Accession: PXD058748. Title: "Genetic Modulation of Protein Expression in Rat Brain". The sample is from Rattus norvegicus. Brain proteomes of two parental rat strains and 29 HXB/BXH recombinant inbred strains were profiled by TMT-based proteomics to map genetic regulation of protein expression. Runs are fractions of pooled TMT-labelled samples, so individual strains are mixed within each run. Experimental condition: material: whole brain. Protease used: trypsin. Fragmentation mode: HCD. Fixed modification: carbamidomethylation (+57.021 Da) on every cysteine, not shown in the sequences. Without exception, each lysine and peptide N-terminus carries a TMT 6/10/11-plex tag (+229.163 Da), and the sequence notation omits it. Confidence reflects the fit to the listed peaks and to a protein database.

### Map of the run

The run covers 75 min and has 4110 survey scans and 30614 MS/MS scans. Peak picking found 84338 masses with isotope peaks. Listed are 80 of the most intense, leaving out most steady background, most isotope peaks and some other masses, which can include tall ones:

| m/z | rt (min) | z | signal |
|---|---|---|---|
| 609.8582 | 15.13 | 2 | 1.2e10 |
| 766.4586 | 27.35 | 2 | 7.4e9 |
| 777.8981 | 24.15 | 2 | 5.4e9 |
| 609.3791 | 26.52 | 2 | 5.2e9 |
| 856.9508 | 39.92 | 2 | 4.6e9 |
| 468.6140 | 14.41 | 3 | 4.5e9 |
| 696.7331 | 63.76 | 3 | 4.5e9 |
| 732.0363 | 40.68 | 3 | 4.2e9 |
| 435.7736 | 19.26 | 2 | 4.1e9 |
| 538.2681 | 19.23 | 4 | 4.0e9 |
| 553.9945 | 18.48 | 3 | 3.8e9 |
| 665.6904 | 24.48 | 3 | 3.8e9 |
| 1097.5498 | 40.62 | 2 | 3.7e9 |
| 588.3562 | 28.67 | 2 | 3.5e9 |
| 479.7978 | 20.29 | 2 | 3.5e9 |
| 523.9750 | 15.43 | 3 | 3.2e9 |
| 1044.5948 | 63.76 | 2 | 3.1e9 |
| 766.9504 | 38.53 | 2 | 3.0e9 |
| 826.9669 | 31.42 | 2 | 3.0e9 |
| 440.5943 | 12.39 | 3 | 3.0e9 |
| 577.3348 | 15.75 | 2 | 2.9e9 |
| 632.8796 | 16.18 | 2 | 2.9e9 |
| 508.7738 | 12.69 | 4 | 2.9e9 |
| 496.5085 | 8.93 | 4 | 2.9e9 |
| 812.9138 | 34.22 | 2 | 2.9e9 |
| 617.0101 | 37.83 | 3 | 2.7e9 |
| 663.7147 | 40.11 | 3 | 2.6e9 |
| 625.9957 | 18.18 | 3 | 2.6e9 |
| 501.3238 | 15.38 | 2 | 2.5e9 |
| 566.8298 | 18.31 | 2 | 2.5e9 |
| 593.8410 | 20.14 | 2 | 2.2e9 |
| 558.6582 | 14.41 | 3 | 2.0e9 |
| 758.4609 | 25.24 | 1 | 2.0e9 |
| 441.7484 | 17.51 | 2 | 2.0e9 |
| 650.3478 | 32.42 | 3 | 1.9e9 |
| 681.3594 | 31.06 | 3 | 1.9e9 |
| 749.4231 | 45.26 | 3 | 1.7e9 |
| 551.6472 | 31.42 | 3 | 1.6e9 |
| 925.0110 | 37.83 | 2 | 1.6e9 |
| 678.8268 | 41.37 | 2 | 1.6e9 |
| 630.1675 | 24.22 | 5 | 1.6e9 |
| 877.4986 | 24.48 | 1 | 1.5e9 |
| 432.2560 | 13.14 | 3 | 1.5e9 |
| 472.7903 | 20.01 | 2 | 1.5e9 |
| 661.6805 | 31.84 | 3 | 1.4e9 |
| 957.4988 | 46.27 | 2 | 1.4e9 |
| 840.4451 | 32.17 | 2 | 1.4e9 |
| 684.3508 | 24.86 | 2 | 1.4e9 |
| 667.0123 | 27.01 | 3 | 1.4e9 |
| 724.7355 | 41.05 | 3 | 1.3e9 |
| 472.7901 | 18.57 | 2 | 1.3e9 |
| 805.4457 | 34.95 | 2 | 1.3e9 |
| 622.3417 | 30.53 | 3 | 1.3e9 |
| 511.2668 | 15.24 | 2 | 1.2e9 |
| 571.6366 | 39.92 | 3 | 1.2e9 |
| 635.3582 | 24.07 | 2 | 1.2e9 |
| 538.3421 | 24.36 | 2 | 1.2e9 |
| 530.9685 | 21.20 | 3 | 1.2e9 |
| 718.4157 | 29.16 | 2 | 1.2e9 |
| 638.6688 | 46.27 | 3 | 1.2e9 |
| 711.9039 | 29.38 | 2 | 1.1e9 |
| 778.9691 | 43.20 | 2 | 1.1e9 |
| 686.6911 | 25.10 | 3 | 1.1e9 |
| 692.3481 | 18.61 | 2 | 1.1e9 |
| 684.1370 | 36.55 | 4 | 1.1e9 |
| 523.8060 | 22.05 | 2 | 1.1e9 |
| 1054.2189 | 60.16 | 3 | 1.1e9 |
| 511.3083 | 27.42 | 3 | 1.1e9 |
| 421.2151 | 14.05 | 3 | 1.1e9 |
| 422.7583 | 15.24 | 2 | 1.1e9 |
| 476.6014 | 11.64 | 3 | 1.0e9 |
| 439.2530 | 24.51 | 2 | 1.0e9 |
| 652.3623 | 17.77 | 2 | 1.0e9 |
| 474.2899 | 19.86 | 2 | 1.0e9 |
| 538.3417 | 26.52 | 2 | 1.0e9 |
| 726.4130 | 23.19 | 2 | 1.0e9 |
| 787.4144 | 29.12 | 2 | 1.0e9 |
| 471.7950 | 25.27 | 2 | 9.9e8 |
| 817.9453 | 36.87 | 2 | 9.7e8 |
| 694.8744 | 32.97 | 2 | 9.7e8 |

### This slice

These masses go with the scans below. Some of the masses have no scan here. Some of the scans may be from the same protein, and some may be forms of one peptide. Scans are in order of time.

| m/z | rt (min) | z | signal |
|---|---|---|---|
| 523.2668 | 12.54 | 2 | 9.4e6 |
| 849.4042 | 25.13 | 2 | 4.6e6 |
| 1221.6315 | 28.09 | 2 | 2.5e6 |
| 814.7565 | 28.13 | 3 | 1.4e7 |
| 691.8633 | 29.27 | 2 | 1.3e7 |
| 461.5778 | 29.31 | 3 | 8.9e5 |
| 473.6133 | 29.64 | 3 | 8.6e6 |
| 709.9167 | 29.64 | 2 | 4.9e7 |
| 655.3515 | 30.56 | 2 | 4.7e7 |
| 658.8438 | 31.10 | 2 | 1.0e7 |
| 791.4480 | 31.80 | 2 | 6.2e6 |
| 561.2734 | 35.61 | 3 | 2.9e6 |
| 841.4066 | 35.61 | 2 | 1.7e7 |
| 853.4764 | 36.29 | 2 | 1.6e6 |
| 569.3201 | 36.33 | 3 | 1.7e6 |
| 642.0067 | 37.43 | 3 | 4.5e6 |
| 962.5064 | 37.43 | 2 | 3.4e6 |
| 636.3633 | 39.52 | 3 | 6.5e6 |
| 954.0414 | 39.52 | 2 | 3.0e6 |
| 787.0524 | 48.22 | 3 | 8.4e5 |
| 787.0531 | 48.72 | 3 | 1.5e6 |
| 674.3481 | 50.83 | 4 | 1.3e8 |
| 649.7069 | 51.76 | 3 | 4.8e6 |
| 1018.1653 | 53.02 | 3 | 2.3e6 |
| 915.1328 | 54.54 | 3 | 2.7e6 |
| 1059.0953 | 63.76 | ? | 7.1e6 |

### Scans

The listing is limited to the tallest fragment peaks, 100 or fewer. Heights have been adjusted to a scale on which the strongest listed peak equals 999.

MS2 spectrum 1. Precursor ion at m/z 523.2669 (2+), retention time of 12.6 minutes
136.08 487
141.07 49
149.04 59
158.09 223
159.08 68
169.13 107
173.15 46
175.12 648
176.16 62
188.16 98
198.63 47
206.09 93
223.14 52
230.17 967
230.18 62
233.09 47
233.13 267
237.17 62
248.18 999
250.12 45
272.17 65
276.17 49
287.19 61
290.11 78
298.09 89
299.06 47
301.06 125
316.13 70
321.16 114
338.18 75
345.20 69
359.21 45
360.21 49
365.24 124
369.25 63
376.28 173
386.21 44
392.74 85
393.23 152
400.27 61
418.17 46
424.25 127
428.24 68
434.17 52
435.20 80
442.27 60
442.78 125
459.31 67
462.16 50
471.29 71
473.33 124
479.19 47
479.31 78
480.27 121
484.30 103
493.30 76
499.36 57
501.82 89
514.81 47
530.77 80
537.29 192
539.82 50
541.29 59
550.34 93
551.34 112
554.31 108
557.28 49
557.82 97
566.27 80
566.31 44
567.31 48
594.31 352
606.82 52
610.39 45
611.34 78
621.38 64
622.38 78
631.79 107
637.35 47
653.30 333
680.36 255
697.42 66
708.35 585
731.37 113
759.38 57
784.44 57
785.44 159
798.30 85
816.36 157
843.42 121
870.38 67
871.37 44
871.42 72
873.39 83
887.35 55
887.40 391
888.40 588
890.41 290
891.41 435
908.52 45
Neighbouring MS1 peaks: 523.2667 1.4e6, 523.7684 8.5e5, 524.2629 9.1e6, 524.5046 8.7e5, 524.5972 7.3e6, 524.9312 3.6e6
Interpreted peaks: {"cleaved tag": 230.17, "y1+": 175.12, "b5+": 708.35, "immonium Y": 136.08, "b4+": 594.31, "y6+": 653.30, "a5+": 680.36, "y1-NH3+": 158.09, "b3+": 537.29, "b1+": 393.23, "a1+": 365.24, "b2+": 480.27, "a6+": 843.42, "y2-NH3+": 321.16, "y3-NH3+": 435.20, "y5+": 566.27, "y2+": 338.18, "b6+": 871.42, "int(SGGN)": 316.13, "a4+": 566.31}
Proposed sequence: YSGGNYR - almost certain, 99%
Source protein: RNA-binding protein 3 (Rbm3, Q925G0)

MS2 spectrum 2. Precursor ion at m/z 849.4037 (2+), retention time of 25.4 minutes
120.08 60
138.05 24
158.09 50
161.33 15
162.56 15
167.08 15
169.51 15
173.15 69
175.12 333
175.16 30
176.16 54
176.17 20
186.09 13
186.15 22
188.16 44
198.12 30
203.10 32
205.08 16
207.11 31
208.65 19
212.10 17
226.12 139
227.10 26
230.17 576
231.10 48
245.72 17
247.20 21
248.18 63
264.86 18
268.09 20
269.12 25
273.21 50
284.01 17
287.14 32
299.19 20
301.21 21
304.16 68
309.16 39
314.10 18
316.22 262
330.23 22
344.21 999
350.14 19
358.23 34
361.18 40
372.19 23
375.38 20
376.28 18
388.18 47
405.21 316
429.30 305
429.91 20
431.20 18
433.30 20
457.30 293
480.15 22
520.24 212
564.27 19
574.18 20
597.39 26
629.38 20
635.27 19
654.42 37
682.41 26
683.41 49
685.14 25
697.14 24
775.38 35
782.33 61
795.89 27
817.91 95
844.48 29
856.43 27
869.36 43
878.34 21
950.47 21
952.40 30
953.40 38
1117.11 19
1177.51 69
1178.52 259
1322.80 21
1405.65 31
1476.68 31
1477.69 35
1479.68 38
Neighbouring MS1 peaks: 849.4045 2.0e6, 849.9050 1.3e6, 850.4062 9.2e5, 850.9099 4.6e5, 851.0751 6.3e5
Interpreted peaks: {"b1+": 344.21, "cleaved tag": 230.17, "y1+": 175.12, "y3+": 405.21, "a2+": 429.30, "b2+": 457.30, "a1+": 316.22, "y4+": 520.24, "int(PQ)": 226.12, "y10-CH4SO+": 1177.51, "y2+": 304.16, "y6+": 782.33, "immonium F": 120.08, "y1-NH3+": 158.09, "int(TE)": 231.10, "y3-NH3+": 388.18, "y7+": 869.36, "a4+": 654.42, "int(TE-CO)": 203.10, "y2-NH3+": 287.14, "int(PQ-CO)": 198.12, "y8-CH4SO+": 952.40, "b4+": 682.41, "y5+": 635.27, "int(SFD)": 350.14}
Proposed sequence: NIPQM(ox)SFDDTER - almost certain, 99%
Source protein: PITH domain-containing protein 1 (Pithd1, A0A8I6AJ04)

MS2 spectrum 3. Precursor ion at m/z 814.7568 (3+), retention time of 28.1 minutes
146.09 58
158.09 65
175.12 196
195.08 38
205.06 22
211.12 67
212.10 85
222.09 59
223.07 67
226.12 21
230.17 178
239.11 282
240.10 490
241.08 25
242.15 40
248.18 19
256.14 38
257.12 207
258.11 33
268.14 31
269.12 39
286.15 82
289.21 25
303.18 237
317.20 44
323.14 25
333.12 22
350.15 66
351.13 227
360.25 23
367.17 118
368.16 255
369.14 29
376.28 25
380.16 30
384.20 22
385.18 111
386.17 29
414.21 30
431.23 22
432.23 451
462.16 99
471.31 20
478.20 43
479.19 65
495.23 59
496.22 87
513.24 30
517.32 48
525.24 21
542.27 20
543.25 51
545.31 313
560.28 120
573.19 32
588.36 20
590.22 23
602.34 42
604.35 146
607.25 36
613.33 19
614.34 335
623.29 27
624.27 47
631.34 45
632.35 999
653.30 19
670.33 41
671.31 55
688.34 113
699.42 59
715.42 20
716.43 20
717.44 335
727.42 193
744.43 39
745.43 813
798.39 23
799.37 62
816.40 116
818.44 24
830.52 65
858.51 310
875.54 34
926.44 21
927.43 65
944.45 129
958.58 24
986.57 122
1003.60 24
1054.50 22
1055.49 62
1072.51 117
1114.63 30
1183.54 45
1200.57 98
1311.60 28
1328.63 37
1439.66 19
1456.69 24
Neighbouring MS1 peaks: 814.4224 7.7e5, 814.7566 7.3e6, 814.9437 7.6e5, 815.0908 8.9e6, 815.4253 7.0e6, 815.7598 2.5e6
Interpreted peaks: {"b4+": 632.35, "b5+": 745.43, "int(QE-H2O)": 240.10, "b2+": 432.23, "a5+": 717.44, "b4-H2O+": 614.34, "b3+": 545.31, "b6+": 858.51, "int(QQE-H2O)": 368.16, "y2+": 303.18, "int(QQ)": 257.12, "y1+": 175.12, "b5-H2O+": 727.42, "cleaved tag": 230.17, "a4+": 604.35, "y7+": 944.45, "b7+": 986.57, "y4+": 560.28, "y8+": 1072.51, "y6+": 816.40, "y5+": 688.34, "int(QQQ)": 385.18, "y9+": 1200.57, "y2-NH3+": 286.15, "a6+": 830.52, "y1-NH3+": 158.09, "y7-NH3+": 927.43, "y8-NH3+": 1055.49, "y6-NH3+": 799.37, "y5-NH3+": 671.31, "y4-NH3+": 543.25, "a3+": 517.32, "y9-NH3+": 1183.54, "b1+": 317.20, "y5-H2O+": 670.33, "int(IQ)": 242.15, "y10+": 1328.63, "int(QE)": 258.11, "y3-H2O+": 414.21, "b8+": 1114.63, "int(QQQQ)": 513.24, "int(QQE)": 386.17, "y10-NH3+": 1311.60, "a1+": 289.21, "y11+": 1456.69, "a7+": 958.58, "y6-H2O+": 798.39, "y8-H2O+": 1054.50, "y7-H2O+": 926.44, "y4-H2O+": 542.27, "y11-NH3+": 1439.66}
Proposed sequence: SDLSLIQQQQQQQQQEQR - almost certain, 99%
Source protein: Family with sequence similarity 171, member B (Fam171b, D3ZTG3)

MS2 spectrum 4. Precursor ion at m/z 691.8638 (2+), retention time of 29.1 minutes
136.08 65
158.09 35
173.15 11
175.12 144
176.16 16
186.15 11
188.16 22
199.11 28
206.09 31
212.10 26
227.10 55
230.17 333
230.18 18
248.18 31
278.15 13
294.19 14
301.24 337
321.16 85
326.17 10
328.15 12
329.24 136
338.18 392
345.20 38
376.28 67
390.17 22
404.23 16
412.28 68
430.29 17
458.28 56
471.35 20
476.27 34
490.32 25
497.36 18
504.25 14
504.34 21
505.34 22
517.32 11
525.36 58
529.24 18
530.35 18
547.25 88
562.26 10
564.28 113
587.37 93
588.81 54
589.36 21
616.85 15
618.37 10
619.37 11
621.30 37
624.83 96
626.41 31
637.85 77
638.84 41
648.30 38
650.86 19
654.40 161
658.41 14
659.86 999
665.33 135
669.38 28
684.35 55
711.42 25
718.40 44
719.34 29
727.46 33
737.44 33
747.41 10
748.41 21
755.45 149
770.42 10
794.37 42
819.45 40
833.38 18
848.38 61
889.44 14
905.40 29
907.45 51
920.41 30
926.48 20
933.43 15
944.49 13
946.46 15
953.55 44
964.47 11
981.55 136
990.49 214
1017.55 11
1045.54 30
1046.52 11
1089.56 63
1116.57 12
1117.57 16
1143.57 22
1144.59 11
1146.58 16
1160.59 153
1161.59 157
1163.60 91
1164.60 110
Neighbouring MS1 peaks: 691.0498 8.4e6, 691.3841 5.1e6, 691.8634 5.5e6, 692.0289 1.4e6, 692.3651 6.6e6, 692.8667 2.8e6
Interpreted peaks: {"precursor-CH4SO++": 659.86, "y2+": 338.18, "a1+": 301.24, "cleaved tag": 230.17, "y8-CH4SO+": 990.49, "b4-CH4SO+": 654.40, "b5-CH4SO+": 755.45, "y1+": 175.12, "b1+": 329.24, "b7-CH4SO+": 981.55, "y5+": 665.33, "y4+": 564.28, "y4-NH3+": 547.25, "y2-NH3+": 321.16, "b2-CH4SO+": 412.28, "immonium Y": 136.08, "b3-CH4SO+": 525.36, "y7+": 907.45, "b4+": 718.40, "y6+": 794.37, "b5+": 819.45, "y5-NH3+": 648.30, "y1-NH3+": 158.09, "b2+": 476.27, "b7+": 1045.54, "int(M(ox)LE)": 390.17, "b3+": 589.36, "y7-H2O+": 889.44, "int(ETP)": 328.15, "a7+": 1017.55}
Proposed sequence: VM(ox)LETPEYR - almost certain, 99%
Source protein: Fam49b protein (Cyrib, B2GUZ9)

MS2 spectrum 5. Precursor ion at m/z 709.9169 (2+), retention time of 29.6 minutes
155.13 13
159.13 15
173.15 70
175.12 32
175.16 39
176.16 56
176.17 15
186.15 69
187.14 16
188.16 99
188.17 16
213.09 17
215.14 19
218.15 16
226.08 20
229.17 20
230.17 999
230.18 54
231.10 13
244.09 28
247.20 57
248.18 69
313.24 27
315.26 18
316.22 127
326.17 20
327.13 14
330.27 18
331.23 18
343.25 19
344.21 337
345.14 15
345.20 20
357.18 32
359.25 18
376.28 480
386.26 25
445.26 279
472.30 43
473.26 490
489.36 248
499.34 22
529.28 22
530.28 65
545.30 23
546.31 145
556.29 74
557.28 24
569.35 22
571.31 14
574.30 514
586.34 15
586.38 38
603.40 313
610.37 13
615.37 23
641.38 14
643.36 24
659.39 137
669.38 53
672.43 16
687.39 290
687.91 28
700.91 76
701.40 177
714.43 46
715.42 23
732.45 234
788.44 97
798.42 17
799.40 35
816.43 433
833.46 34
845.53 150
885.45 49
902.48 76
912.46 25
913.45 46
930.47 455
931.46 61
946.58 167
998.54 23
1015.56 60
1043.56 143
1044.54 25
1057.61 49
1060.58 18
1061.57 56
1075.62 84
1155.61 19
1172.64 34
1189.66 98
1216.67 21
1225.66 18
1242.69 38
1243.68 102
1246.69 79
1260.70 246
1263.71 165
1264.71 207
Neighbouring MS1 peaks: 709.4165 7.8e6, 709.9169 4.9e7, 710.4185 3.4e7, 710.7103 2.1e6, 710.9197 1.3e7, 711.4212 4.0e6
Interpreted peaks: {"cleaved tag": 230.17, "b3+": 574.30, "b2+": 473.26, "y1+": 376.28, "b6+": 930.47, "b5+": 816.43, "b1+": 344.21, "y3+": 603.40, "b4+": 687.39, "a2+": 445.26, "y2+": 489.36, "y4+": 732.45, "precursor-NH3++": 701.40, "y6+": 946.58, "y5+": 845.53, "a3+": 546.31, "b7+": 1043.56, "a4+": 659.39, "a1+": 316.22, "a5+": 788.44, "y7+": 1075.62, "precursor-H2O++": 700.91, "a6+": 902.48, "b3-H2O+": 556.29, "a7+": 1015.56, "b4-H2O+": 669.38, "y7-H2O+": 1057.61, "b6-NH3+": 913.45, "y4-H2O+": 714.43, "y3-NH3+": 586.38, "b5-NH3+": 799.40, "int(LEN)": 357.18, "int(EN)": 244.09, "b6-H2O+": 912.46, "b3-NH3+": 557.28, "y4-NH3+": 715.42, "int(EN-H2O)": 226.08, "int(TL)": 215.14, "y1-NH3+": 359.25, "int(ET-H2O)": 213.09, "b5-H2O+": 798.42, "int(TL-CO)": 187.14, "int(ET)": 231.10}
Proposed sequence: NETLENLK - almost certain, 99%
Source protein: Phosphoinositide phospholipase C (Plcl2, F1M324)

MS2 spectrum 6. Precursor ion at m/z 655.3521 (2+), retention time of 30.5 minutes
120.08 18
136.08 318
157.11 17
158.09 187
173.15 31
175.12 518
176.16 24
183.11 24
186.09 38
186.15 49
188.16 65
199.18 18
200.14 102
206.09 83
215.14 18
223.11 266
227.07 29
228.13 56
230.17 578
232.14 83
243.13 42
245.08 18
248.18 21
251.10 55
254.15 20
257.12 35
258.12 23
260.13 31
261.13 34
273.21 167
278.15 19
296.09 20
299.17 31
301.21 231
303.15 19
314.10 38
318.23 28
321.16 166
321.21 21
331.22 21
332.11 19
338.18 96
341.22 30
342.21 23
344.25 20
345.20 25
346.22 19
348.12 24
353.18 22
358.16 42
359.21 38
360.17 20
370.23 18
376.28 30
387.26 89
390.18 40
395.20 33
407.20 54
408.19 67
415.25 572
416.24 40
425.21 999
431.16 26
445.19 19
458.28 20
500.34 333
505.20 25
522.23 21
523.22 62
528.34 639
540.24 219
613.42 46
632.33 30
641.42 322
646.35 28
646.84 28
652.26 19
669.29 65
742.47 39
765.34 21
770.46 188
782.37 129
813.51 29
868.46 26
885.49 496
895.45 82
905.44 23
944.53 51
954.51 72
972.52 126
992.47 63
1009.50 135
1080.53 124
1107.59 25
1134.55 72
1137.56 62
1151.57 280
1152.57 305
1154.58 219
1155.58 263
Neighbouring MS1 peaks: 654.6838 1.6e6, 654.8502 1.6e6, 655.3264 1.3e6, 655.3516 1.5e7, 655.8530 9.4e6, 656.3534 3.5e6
Interpreted peaks: {"y3+": 425.21, "b3+": 528.34, "cleaved tag": 230.17, "b2+": 415.25, "y1+": 175.12, "b6+": 885.49, "a3+": 500.34, "b4+": 641.42, "immonium Y": 136.08, "int(SY-CO)": 223.11, "b1+": 301.21, "y4+": 540.24, "b5+": 770.46, "y1-NH3+": 158.09, "a1+": 273.21, "y2-NH3+": 321.16, "y8+": 1009.50, "y6+": 782.37, "b7+": 972.52, "int(NI-CO)": 200.14, "y2+": 338.18, "a2+": 387.26, "y7+": 895.45, "b7-H2O+": 954.51, "y3-NH3+": 408.19, "y5+": 669.29, "y8-NH3+": 992.47, "y4-NH3+": 523.22, "int(NI)": 228.13, "int(SY)": 251.10, "y3-H2O+": 407.20, "a7+": 944.53, "a4+": 613.42, "int(LED)": 358.16, "int(LE)": 243.13, "a5+": 742.47, "int(EDS-H2O)": 314.10, "int(NIL)": 341.22, "int(ED-H2O)": 227.07, "precursor-NH3++": 646.84, "precursor-H2O++": 646.35, "b6-NH3+": 868.46, "y4-H2O+": 522.23, "y6-NH3+": 765.34, "y5-NH3+": 652.26, "int(EDS)": 332.11, "int(LEDS)": 445.19, "int(ED)": 245.08, "int(LE-CO)": 215.14, "y1-H2O+": 157.11}
Proposed sequence: ANILEDSYR - almost certain, 99%
Source protein: E3 ubiquitin-protein ligase NEDD4 (Nedd4, Q62940)

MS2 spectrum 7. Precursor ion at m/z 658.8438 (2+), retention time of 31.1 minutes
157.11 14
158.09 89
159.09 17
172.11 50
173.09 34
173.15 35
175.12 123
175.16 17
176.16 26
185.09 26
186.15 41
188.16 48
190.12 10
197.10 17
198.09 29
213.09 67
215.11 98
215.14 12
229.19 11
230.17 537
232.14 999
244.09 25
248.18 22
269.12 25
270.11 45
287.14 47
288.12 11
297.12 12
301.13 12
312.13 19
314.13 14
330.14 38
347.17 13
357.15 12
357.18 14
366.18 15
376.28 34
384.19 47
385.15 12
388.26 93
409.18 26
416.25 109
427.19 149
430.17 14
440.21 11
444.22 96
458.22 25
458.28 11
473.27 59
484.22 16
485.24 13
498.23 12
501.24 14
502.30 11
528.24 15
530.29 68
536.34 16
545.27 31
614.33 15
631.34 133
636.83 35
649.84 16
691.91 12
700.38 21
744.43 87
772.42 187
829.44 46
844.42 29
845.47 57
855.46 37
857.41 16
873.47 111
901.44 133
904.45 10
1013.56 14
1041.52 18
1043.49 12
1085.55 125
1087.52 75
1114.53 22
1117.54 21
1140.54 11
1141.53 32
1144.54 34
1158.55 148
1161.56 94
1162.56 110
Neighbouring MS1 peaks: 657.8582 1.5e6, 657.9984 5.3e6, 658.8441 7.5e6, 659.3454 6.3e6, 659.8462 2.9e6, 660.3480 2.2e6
Interpreted peaks: {"y2+": 232.14, "cleaved tag": 230.17, "b5+": 772.42, "y4-NH3+": 427.19, "y9+": 901.44, "b8+": 1085.55, "y1+": 175.12, "b6+": 873.47, "b1+": 416.25, "y2-NH3+": 215.11, "y4+": 444.22, "a1+": 388.26, "y1-NH3+": 158.09, "a5+": 744.43, "b3+": 530.29, "int(PD)": 213.09, "b2+": 473.27, "a6+": 845.47, "int(PDG)": 270.11, "y3-NH3+": 330.14, "b6-H2O+": 855.46, "y5+": 545.27, "y8+": 844.42, "int(PD-CO)": 185.09, "int(GGE)": 244.09, "immonium W": 159.09, "precursor-H2O++": 649.84, "y5-NH3+": 528.24, "y1-H2O+": 157.11, "int(TPD)": 314.13, "int(GGEL)": 357.18, "y3+": 347.17, "int(LT)": 215.14, "a3+": 502.30}
Proposed sequence: WGGELTPDGR - almost certain, 99%
Source protein: Inositol hexakisphosphate and diphosphoinositol-pentakisphosphate kinase 1 (Ppip5k1, P0C644)

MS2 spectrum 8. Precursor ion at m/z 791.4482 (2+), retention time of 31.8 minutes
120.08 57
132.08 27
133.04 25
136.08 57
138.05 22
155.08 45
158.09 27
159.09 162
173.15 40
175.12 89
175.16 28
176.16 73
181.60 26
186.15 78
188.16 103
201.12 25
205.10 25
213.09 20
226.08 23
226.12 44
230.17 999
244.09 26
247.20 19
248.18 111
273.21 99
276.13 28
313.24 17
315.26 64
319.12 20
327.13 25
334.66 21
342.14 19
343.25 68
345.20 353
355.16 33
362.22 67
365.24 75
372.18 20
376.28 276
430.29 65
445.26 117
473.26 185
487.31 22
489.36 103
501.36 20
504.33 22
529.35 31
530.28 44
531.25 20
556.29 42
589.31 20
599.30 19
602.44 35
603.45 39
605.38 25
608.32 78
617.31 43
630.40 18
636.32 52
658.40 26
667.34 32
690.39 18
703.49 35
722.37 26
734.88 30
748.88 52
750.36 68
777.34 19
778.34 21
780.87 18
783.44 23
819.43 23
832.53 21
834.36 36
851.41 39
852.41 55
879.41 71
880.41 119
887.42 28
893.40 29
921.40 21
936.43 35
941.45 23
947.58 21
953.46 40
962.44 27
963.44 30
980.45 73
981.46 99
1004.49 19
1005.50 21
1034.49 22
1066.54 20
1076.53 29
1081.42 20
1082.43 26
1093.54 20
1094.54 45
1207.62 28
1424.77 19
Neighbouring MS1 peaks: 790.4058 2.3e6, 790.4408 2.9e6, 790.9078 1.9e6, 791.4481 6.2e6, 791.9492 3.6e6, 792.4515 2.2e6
Interpreted peaks: {"cleaved tag": 230.17, "b1+": 345.20, "y1+": 376.28, "b2+": 473.26, "a2+": 445.26, "y2+": 489.36, "a3+": 608.32, "b6+": 980.45, "b5+": 879.41, "b4+": 750.36, "immonium Y": 136.08, "b3+": 636.32, "a5+": 851.41, "y3+": 602.44, "y4+": 703.49, "b6-H2O+ iso1": 963.44, "b6-H2O+": 962.44, "a4+": 722.37, "y5+": 832.53, "b7+": 1093.54}
Proposed sequence: DQYNETLLK - almost certain, 99%
Source protein: Exocyst complex component 6 (Exoc6, O54923)

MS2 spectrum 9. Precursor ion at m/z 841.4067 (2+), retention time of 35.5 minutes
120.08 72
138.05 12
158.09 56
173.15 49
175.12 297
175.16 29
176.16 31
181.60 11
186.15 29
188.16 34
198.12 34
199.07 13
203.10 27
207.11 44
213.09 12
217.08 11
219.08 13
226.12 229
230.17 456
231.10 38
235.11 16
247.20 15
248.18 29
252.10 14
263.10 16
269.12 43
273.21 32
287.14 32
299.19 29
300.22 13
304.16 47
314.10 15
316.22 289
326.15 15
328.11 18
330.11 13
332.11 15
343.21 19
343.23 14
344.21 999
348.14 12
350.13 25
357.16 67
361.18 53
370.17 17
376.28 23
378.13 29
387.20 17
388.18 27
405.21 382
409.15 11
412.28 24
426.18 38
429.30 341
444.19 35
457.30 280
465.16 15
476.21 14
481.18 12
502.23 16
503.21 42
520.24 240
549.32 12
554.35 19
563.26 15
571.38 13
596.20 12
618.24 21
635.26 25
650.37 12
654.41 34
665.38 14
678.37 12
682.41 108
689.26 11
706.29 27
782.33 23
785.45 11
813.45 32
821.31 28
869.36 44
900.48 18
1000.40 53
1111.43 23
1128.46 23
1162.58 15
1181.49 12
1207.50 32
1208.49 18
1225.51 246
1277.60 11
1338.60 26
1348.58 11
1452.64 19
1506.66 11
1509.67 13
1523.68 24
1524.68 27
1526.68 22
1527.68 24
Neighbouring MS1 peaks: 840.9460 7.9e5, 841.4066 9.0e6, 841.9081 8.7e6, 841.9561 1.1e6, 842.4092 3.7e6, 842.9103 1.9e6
Against scan 2, this peptide measures about 15.99 Da lighter. Recurring here: that scan's b4+, y1+, y2+, y3+, y4+, y5+, y6+ and y7+.
Interpreted peaks: {"b1+": 344.21, "cleaved tag": 230.17, "y3+": 405.21, "a2+": 429.30, "y1+": 175.12, "a1+": 316.22, "b2+": 457.30, "y10+": 1225.51, "y4+": 520.24, "int(PQ)": 226.12, "b4+": 682.41, "immonium F": 120.08, "int(PQM)": 357.16, "y1-NH3+": 158.09, "y8+": 1000.40, "y2+": 304.16, "y7+": 869.36, "int(SF-CO)": 207.11, "y4-NH3+": 503.21, "int(TE)": 231.10, "y7-H2O++": 426.18, "int(PQMS)": 444.19, "a4+": 654.41, "int(PQ-CO)": 198.12, "y2-NH3+": 287.14, "y10-H2O+": 1207.50, "b5+": 813.45, "int(FDD)": 378.13, "int(PQMSFD)": 706.29, "int(TE-CO)": 203.10, "y3-NH3+": 388.18, "y11+": 1338.60, "int(SFD)": 350.13, "y5+": 635.26, "y9-NH3+": 1111.43, "y6+": 782.33, "y9+": 1128.46, "y5-NH3+": 618.24, "b3+": 554.35, "b6+": 900.48, "y10-NH3+": 1208.49, "y3-H2O+": 387.20, "int(SF)": 235.11, "int(FD)": 263.10, "y4-H2O+": 502.23, "int(DDT)": 332.11, "int(DDT-H2O)": 314.10, "int(SFDD)": 465.16, "b8+": 1162.58, "b4-NH3+": 665.38, "int(MS)": 219.08, "int(DT-H2O)": 199.07, "int(TE-H2O)": 213.09, "int(MSFD)": 481.18, "b9+": 1277.60, "int(DT)": 217.08, "a5+": 785.45}
Proposed sequence: NIPQMSFDDTER - almost certain, 99%
Source protein: PITH domain-containing protein 1 (Pithd1, A0A8I6AJ04)

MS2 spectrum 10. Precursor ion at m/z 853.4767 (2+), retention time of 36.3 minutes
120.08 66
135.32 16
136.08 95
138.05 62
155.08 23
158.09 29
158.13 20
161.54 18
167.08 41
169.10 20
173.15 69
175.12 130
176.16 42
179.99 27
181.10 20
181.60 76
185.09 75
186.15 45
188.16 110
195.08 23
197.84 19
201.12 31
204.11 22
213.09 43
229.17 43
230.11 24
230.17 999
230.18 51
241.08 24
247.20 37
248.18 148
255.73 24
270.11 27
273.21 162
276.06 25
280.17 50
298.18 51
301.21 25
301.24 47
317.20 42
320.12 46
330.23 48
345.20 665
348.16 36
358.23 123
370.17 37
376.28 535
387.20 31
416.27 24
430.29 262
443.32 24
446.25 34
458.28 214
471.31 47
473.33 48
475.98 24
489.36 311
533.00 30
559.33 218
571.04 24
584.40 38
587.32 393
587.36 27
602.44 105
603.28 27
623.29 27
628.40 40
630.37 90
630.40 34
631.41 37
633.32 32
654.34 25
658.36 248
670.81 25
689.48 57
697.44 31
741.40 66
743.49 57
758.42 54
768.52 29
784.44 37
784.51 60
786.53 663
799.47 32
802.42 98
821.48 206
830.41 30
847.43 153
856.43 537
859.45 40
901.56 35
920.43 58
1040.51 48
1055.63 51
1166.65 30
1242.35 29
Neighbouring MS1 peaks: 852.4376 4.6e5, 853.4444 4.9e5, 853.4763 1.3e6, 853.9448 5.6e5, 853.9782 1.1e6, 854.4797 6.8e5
Interpreted peaks: {"cleaved tag": 230.17, "b1+": 345.20, "y5+": 786.53, "b6-CH4SO+": 856.43, "y1+": 376.28, "b3+": 587.32, "y2+": 489.36, "a2+": 430.29, "b4+": 658.36, "a3+": 559.33, "b2+": 458.28, "precursor-CH4SO++": 821.48, "y3+": 602.44, "a4+": 630.37, "int(PS)": 185.09, "b5-CH4SO+": 741.40, "b6+": 920.43, "y4+": 689.48, "int(PSI)": 298.18, "y8-CH4SO+": 1055.63, "int(PSI-H2O)": 280.17, "b8-CH4SO+": 1040.51, "int(DP)": 213.09, "a1+": 317.20, "int(PS-H2O)": 167.08, "y6+": 901.56, "int(SI)": 201.12, "y5-H2O+": 768.52}
Proposed sequence: DIEAM(ox)DPSILK - almost certain, 99%
Source protein: Vesicle-fusing ATPase (Nsf, Q9QUL6)

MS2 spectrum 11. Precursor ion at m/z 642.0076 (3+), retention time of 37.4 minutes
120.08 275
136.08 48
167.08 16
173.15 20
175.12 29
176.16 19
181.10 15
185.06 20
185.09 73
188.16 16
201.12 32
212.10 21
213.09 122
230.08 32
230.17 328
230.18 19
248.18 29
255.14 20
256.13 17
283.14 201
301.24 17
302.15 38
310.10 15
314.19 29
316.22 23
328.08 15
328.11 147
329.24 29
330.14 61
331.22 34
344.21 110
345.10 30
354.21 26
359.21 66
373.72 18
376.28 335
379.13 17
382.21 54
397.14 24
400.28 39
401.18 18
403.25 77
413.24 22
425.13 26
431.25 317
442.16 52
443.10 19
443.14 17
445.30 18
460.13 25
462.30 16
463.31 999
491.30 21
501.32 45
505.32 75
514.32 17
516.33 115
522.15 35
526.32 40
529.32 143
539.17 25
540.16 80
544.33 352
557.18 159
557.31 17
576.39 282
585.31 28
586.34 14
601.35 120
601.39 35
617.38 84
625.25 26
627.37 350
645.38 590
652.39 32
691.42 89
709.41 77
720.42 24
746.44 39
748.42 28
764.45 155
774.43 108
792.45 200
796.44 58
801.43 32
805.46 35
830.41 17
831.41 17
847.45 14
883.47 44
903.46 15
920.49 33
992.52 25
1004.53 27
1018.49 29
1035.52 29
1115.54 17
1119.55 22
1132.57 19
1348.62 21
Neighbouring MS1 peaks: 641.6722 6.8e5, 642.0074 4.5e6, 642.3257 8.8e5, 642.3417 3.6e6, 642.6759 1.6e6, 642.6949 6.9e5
Interpreted peaks: {"y2+": 463.31, "b4+": 645.38, "b3+": 544.33, "b4-H2O+": 627.37, "y1+": 376.28, "cleaved tag": 230.17, "b2+": 431.25, "y3+": 576.39, "immonium F": 120.08, "b5+": 792.45, "int(PDDND)": 557.18, "a5+": 764.45, "int(PDD)": 328.11, "int(PD)": 213.09, "a3+": 516.33, "b1+": 344.21, "b5-H2O+": 774.43, "y4+": 691.42, "a4+": 617.38, "a2+": 403.25, "int(PD-CO)": 185.09, "int(PDDN)": 442.16, "b3-H2O+": 526.32, "y5+": 805.46, "y6+": 920.49, "int(DN)": 230.08, "int(SL)": 201.12, "int(DDN)": 345.10, "y7+": 1035.52, "y7-NH3+": 1018.49, "b7+": 1004.53, "int(DDND)": 460.13, "a1+": 316.22, "b2-H2O+": 413.24, "b8+": 1119.55, "b10+": 1348.62, "y8+": 1132.57, "y2-H2O+": 445.30, "y8-NH3+": 1115.54, "y6-NH3+": 903.46}
Proposed sequence: NSLTFPDDNDISK - almost certain, 99%
Source protein: Rho-associated protein kinase 1 (Rock1, Q63644)

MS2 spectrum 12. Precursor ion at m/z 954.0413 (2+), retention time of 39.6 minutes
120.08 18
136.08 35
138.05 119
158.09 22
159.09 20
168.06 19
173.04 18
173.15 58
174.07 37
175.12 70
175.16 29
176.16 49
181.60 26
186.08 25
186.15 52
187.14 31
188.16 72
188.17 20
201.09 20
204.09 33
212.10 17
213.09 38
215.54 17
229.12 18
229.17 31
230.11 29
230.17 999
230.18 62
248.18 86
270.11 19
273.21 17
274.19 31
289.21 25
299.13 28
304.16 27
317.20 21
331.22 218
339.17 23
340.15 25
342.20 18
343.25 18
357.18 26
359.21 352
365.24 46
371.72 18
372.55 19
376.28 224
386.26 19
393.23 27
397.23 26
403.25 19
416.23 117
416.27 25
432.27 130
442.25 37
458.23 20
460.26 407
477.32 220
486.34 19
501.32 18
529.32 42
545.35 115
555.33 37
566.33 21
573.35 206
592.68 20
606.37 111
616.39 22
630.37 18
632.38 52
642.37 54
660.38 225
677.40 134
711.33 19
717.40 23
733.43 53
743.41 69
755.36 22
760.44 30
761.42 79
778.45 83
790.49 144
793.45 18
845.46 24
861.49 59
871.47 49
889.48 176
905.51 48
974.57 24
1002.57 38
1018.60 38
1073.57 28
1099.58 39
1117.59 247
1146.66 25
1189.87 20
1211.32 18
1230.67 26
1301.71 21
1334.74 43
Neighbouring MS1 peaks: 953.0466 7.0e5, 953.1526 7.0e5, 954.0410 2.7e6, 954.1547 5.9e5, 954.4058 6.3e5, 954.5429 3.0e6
Interpreted peaks: {"cleaved tag": 230.17, "b2+": 460.26, "b1+": 359.21, "b8+": 1117.59, "b4+": 660.38, "y1+": 376.28, "y2+": 477.32, "a1+": 331.22, "b3+": 573.35, "b6+": 889.48, "y5+": 790.49, "y4+": 677.40, "a2+": 432.27, "a3+": 545.35, "y3+": 606.37, "b5+": 761.42, "b5-H2O+": 743.41, "a6+": 861.49, "b4-H2O+": 642.37, "a5+": 733.43, "a4+": 632.38, "b6-H2O+": 871.47, "y6+": 905.51, "y10+": 1334.74, "b8-H2O+": 1099.58, "y7+": 1018.60, "b7+": 1002.57, "b3-H2O+": 555.33, "b2-H2O+": 442.25, "int(TQ)": 230.11, "b9+": 1230.67, "int(QLD)": 357.18, "y8+": 1146.66, "a7+": 974.57, "b10+": 1301.71, "int(TQLD)": 458.23, "int(AE)": 201.09, "int(LDL)": 342.20, "int(LD)": 229.12, "int(TQ-H2O)": 212.10}
Proposed sequence: ETLSTQLDLAETK - almost certain, 99%
Source protein: Rho-associated protein kinase 1 (Rock1, Q63644)

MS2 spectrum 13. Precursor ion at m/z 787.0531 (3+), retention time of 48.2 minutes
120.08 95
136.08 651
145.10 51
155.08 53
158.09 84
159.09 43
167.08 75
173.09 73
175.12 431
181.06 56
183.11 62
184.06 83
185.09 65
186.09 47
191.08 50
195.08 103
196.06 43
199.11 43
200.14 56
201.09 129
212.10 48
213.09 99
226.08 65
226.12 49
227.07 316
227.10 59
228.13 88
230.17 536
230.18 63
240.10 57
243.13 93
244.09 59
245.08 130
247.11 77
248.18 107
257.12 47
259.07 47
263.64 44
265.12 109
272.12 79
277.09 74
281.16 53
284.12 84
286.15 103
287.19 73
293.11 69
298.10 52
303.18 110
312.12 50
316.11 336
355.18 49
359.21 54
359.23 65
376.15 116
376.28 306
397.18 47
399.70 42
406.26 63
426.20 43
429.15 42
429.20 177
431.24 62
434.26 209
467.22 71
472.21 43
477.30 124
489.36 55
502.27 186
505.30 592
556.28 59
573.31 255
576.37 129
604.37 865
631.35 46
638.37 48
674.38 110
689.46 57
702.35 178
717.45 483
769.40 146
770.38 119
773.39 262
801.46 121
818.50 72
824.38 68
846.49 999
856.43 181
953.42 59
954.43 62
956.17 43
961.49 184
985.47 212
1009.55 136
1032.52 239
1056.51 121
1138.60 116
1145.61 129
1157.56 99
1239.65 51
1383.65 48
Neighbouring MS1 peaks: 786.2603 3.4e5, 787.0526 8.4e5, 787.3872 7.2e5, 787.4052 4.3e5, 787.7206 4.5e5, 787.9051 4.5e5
Interpreted peaks: {"b6+": 846.49, "b4+": 604.37, "immonium Y": 136.08, "b3+": 505.30, "cleaved tag": 230.17, "b5+": 717.45, "y1+": 175.12, "y7+": 773.39, "y5+": 573.31, "y9-CH4SO+": 985.47, "b2+": 434.26, "y4+": 502.27, "y8-CH4SO+": 856.43, "y6+": 702.35, "b7+": 1009.55, "int(AE)": 201.09, "a4+": 576.37, "a3+": 477.30, "y10-CH4SO+": 1056.51, "b8+": 1138.60, "y2+": 303.18, "int(EY-CO)": 265.12, "y2-NH3+": 286.15, "y11-CH4SO+": 1157.56, "immonium F": 120.08, "int(LE)": 243.13, "y1-NH3+": 158.09, "int(AEA)": 272.12, "int(EM(ox))": 277.09, "b1+": 287.19, "int(TA)": 173.09, "a6+": 818.50, "int(EY)": 293.11, "a2+": 406.26, "y3+": 431.24, "y5-NH3+": 556.28, "a5+": 689.46, "int(TA-H2O)": 155.08, "int(TA-CO)": 145.10, "b9+": 1239.65, "int(QQ)": 257.12, "int(EM(ox)-H2O)": 259.07}
Proposed sequence: GFAVLEYETAEM(ox)AEAAQQR - almost certain, 99%
Source protein: Ribonucleoprotein PTB-binding 1 (Raver1, Q5XI28)

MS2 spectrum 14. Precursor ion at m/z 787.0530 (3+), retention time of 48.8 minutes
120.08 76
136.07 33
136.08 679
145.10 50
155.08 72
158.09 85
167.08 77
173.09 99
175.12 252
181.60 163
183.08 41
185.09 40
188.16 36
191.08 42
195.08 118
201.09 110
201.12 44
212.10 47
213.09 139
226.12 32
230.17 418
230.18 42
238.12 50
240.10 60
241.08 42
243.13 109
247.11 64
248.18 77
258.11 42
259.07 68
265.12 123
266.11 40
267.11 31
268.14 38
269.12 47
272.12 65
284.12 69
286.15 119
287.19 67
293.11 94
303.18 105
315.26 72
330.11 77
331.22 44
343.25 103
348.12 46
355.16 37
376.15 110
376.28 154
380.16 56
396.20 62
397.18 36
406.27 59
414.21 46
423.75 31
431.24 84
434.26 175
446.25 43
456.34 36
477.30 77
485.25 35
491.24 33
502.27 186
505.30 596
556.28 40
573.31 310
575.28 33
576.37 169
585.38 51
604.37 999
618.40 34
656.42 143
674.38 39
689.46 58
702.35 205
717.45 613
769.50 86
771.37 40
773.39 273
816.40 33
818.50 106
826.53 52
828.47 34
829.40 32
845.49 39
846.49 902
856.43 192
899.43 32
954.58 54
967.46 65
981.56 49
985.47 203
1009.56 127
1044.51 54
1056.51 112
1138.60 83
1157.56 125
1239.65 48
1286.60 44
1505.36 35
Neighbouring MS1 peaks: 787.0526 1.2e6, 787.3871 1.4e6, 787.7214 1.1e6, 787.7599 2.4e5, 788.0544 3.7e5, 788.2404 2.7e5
The same precursor as scan 13. Shared peaks include that scan's b9+, y1+, y2+, y3+, y4+, y5+, y6+ and y7+.
Interpreted peaks: {"b4+": 604.37, "b6+": 846.49, "immonium Y": 136.08, "b5+": 717.45, "b3+": 505.30, "cleaved tag": 230.17, "y5+": 573.31, "y7+": 773.39, "y1+": 175.12, "y6+": 702.35, "y9-CH4SO+": 985.47, "y8-CH4SO+": 856.43, "y4+": 502.27, "b2+": 434.26, "a4+": 576.37, "b7+": 1009.56, "y11-CH4SO+": 1157.56, "int(EY-CO)": 265.12, "y2-NH3+": 286.15, "y10-CH4SO+": 1056.51, "int(AE)": 201.09, "int(LE)": 243.13, "a6+": 818.50, "y2+": 303.18, "int(TA)": 173.09, "int(EY)": 293.11, "y1-NH3+": 158.09, "y3+": 431.24, "b8+": 1138.60, "int(AEM(ox)-H2O)": 330.11, "a3+": 477.30, "immonium F": 120.08, "int(TA-H2O)": 155.08, "b1+": 287.19, "int(AEA)": 272.12, "a2+": 406.27, "a5+": 689.46, "int(TA-CO)": 145.10, "a7+": 981.56, "b9+": 1239.65, "int(AEM(ox))": 348.12, "y3-NH3+": 414.21, "y12-CH4SO+": 1286.60, "int(AE-H2O)": 183.08, "y5-NH3+": 556.28, "y4-NH3+": 485.25}
Proposed sequence: GFAVLEYETAEM(ox)AEAAQQR - almost certain, 99%
Source protein: Ribonucleoprotein PTB-binding 1 (Raver1, Q5XI28)

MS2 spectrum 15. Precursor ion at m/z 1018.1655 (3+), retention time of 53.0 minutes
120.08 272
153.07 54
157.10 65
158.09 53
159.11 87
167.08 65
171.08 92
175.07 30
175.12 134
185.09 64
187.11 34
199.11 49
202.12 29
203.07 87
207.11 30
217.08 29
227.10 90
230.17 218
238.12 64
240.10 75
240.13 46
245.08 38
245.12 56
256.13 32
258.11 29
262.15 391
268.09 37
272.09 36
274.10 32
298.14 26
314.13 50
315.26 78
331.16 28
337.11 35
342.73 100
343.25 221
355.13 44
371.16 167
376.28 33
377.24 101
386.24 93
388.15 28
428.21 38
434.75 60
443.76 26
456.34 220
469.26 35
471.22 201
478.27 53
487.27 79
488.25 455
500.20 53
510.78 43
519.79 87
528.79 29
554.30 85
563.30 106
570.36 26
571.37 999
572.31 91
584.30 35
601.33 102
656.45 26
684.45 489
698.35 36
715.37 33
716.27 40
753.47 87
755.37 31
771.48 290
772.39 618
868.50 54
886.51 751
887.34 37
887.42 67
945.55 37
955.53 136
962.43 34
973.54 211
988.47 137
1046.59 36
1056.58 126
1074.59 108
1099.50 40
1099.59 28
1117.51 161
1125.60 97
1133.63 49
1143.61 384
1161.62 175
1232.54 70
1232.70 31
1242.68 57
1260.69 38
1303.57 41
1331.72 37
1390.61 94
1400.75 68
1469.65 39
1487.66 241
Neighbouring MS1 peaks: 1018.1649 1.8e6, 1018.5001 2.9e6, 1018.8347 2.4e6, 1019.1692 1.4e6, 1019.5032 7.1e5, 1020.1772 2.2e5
Interpreted peaks: {"b3+": 571.37, "b6+": 886.51, "y7+": 772.39, "b4+": 684.45, "y4+": 488.25, "y2+": 262.15, "b9-H2O+": 1143.61, "b5+": 771.48, "immonium F": 120.08, "y14+": 1487.66, "b1+": 343.25, "b2+": 456.34, "cleaved tag": 230.17, "b7+": 973.54, "y4-NH3+": 471.22, "b9+": 1161.62, "int(PSAD)": 371.16, "y10+": 1117.51, "y9+": 988.47, "b7-H2O+": 955.53, "y1+": 175.12, "b8-H2O+": 1056.58, "b8+": 1074.59, "y5+": 601.33, "y13+": 1390.61, "int(PE)": 227.10, "b5-H2O+": 753.47, "int(SV-CO)": 159.11, "int(SD)": 203.07, "a1+": 315.26, "y11+": 1232.54, "b12-H2O+": 1400.75, "y8+": 887.42, "int(PS-CO)": 157.10, "int(PS-H2O)": 167.08, "int(PS)": 185.09, "int(PSA-H2O)": 238.12, "b10-H2O+": 1242.68, "y2-NH3+": 245.12, "b6-H2O+": 868.50, "y1-NH3+": 158.09, "int(PSADE)": 500.20, "int(PES)": 314.13, "int(PE-CO)": 199.11, "a9+": 1133.63, "y12+": 1303.57, "y10-H2O+": 1099.50, "y14-H2O+": 1469.65, "b10+": 1260.69, "int(DE)": 245.08, "b11+": 1331.72, "a7+": 945.55, "a8+": 1046.59, "y6-NH3+": 698.35, "y5-NH3+": 584.30, "int(SV)": 187.11, "y6+": 715.37, "int(SAD)": 274.10, "int(PSA)": 256.13, "a10+": 1232.70, "y7-NH3+": 755.37, "int(SD-CO)": 175.07, "int(TD)": 217.08, "int(TDGN)": 388.15, "a4+": 656.45}
Proposed sequence: LLDLSDSTSVASFPSADETDGNLPESR - almost certain, 99%
Source protein: a variant or close relative of Rho-associated protein kinase 1 (Rock1, Q63644)

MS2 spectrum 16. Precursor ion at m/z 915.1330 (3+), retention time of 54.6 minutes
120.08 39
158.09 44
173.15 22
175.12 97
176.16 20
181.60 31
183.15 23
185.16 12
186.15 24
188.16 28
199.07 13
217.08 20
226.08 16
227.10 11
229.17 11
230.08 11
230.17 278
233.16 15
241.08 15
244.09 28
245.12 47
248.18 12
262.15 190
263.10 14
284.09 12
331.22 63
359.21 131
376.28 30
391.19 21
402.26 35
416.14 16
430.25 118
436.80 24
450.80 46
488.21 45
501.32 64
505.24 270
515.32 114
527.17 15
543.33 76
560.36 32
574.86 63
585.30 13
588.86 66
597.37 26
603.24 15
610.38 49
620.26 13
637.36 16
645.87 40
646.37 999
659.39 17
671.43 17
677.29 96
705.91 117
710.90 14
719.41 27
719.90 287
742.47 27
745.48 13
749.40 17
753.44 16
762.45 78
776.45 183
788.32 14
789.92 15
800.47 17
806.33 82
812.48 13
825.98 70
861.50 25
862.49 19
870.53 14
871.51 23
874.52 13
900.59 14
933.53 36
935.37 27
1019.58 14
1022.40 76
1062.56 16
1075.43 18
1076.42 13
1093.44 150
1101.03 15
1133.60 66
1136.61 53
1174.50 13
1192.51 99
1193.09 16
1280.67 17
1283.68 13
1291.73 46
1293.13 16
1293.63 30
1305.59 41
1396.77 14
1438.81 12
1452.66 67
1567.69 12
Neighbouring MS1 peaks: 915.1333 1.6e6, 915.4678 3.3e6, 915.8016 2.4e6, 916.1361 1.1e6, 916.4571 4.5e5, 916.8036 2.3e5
Interpreted peaks: {"b7++": 646.37, "b8++": 719.90, "cleaved tag": 230.17, "y4+": 505.24, "y2+": 262.15, "b9++": 776.45, "y10+": 1093.44, "b1+": 359.21, "b2+": 430.25, "b5++": 515.32, "y11+": 1192.51, "y1+": 175.12, "y6+": 677.29, "y7+": 806.33, "y9+": 1022.40, "b3+": 543.33, "b10++": 825.98, "y13+": 1452.66, "b6++": 588.86, "a1+": 331.22, "y2-NH3+": 245.12, "b4++": 450.80, "b7+": 1291.73, "y4-NH3+": 488.21, "y1-NH3+": 158.09, "y12+": 1305.59, "immonium F": 120.08, "a2+": 402.26, "int(NE)": 244.09, "y8+": 935.37, "b11++": 861.50, "y3+": 391.19, "int(SE)": 217.08, "y10-H2O+": 1075.43, "int(ALKE)": 671.43, "int(KEFD)": 749.40, "b15++": 1062.56, "b7-H2O++": 637.36, "int(NE-H2O)": 226.08, "int(EGDN)": 416.14, "y19++": 1193.09, "y5-NH3+": 603.24, "y17++": 1101.03, "y7-H2O+": 788.32, "b4+": 900.59, "b8-H2O++": 710.90, "int(FD)": 263.10, "y10-NH3+": 1076.42, "y5+": 620.26, "y11-H2O+": 1174.50, "int(SE-H2O)": 199.07, "y14+": 1567.69, "b8+": 1438.81, "int(DN)": 230.08}
Proposed sequence: EALKEFDFLVASEEGDNESR - almost certain, 99%
Source protein: Striatin (Strn, P70483)

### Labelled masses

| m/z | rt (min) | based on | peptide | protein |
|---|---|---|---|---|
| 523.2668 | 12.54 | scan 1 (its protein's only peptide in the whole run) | YSGGNYR | Rbm3 (rests on one peptide) |
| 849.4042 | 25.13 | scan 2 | NIPQM(ox)SFDDTER | Pithd1 |
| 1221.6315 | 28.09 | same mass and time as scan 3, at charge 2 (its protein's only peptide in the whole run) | SDLSLIQQQQQQQQQEQR | Fam171b (rests on one peptide) |
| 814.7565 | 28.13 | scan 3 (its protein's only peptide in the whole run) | SDLSLIQQQQQQQQQEQR | Fam171b (rests on one peptide) |
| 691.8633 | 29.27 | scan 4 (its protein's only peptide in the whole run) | VM(ox)LETPEYR | Cyrib (rests on one peptide) |
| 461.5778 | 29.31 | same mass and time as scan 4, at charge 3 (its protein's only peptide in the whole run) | VM(ox)LETPEYR | Cyrib (rests on one peptide) |
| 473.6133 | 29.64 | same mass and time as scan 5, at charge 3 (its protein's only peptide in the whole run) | NETLENLK | Plcl2 (rests on one peptide) |
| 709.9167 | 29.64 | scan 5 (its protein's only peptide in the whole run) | NETLENLK | Plcl2 (rests on one peptide) |
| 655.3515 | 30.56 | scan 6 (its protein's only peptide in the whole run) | ANILEDSYR | Nedd4 (rests on one peptide) |
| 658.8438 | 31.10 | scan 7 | WGGELTPDGR | Ppip5k1 |
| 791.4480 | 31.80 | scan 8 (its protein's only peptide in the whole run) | DQYNETLLK | Exoc6 (rests on one peptide) |
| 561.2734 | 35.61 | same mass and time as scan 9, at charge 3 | NIPQMSFDDTER | Pithd1 |
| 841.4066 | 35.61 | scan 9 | NIPQMSFDDTER | Pithd1 |
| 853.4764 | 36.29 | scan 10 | DIEAM(ox)DPSILK | Nsf |
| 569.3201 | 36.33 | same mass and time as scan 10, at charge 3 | DIEAM(ox)DPSILK | Nsf |
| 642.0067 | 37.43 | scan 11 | NSLTFPDDNDISK | Rock1 |
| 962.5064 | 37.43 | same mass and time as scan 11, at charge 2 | NSLTFPDDNDISK | Rock1 |
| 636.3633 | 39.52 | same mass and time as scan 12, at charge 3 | ETLSTQLDLAETK | Rock1 |
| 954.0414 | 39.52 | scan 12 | ETLSTQLDLAETK | Rock1 |
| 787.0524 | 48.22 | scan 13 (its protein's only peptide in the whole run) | GFAVLEYETAEM(ox)AEAAQQR | Raver1 (rests on one peptide) |
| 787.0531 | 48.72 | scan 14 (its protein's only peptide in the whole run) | GFAVLEYETAEM(ox)AEAAQQR | Raver1 (rests on one peptide) |
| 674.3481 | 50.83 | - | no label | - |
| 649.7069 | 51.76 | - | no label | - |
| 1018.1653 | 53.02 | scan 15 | LLDLSDSTSVASFPSADETDGNLPESR | a variant or close relative of Rock1 |
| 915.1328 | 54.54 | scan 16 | EALKEFDFLVASEEGDNESR | Strn |
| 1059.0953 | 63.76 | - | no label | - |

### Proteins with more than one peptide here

- Scans 11, 12 and 15: 3 peptides of Rho-associated protein kinase 1 (Rock1, Q63644) or of its close relatives.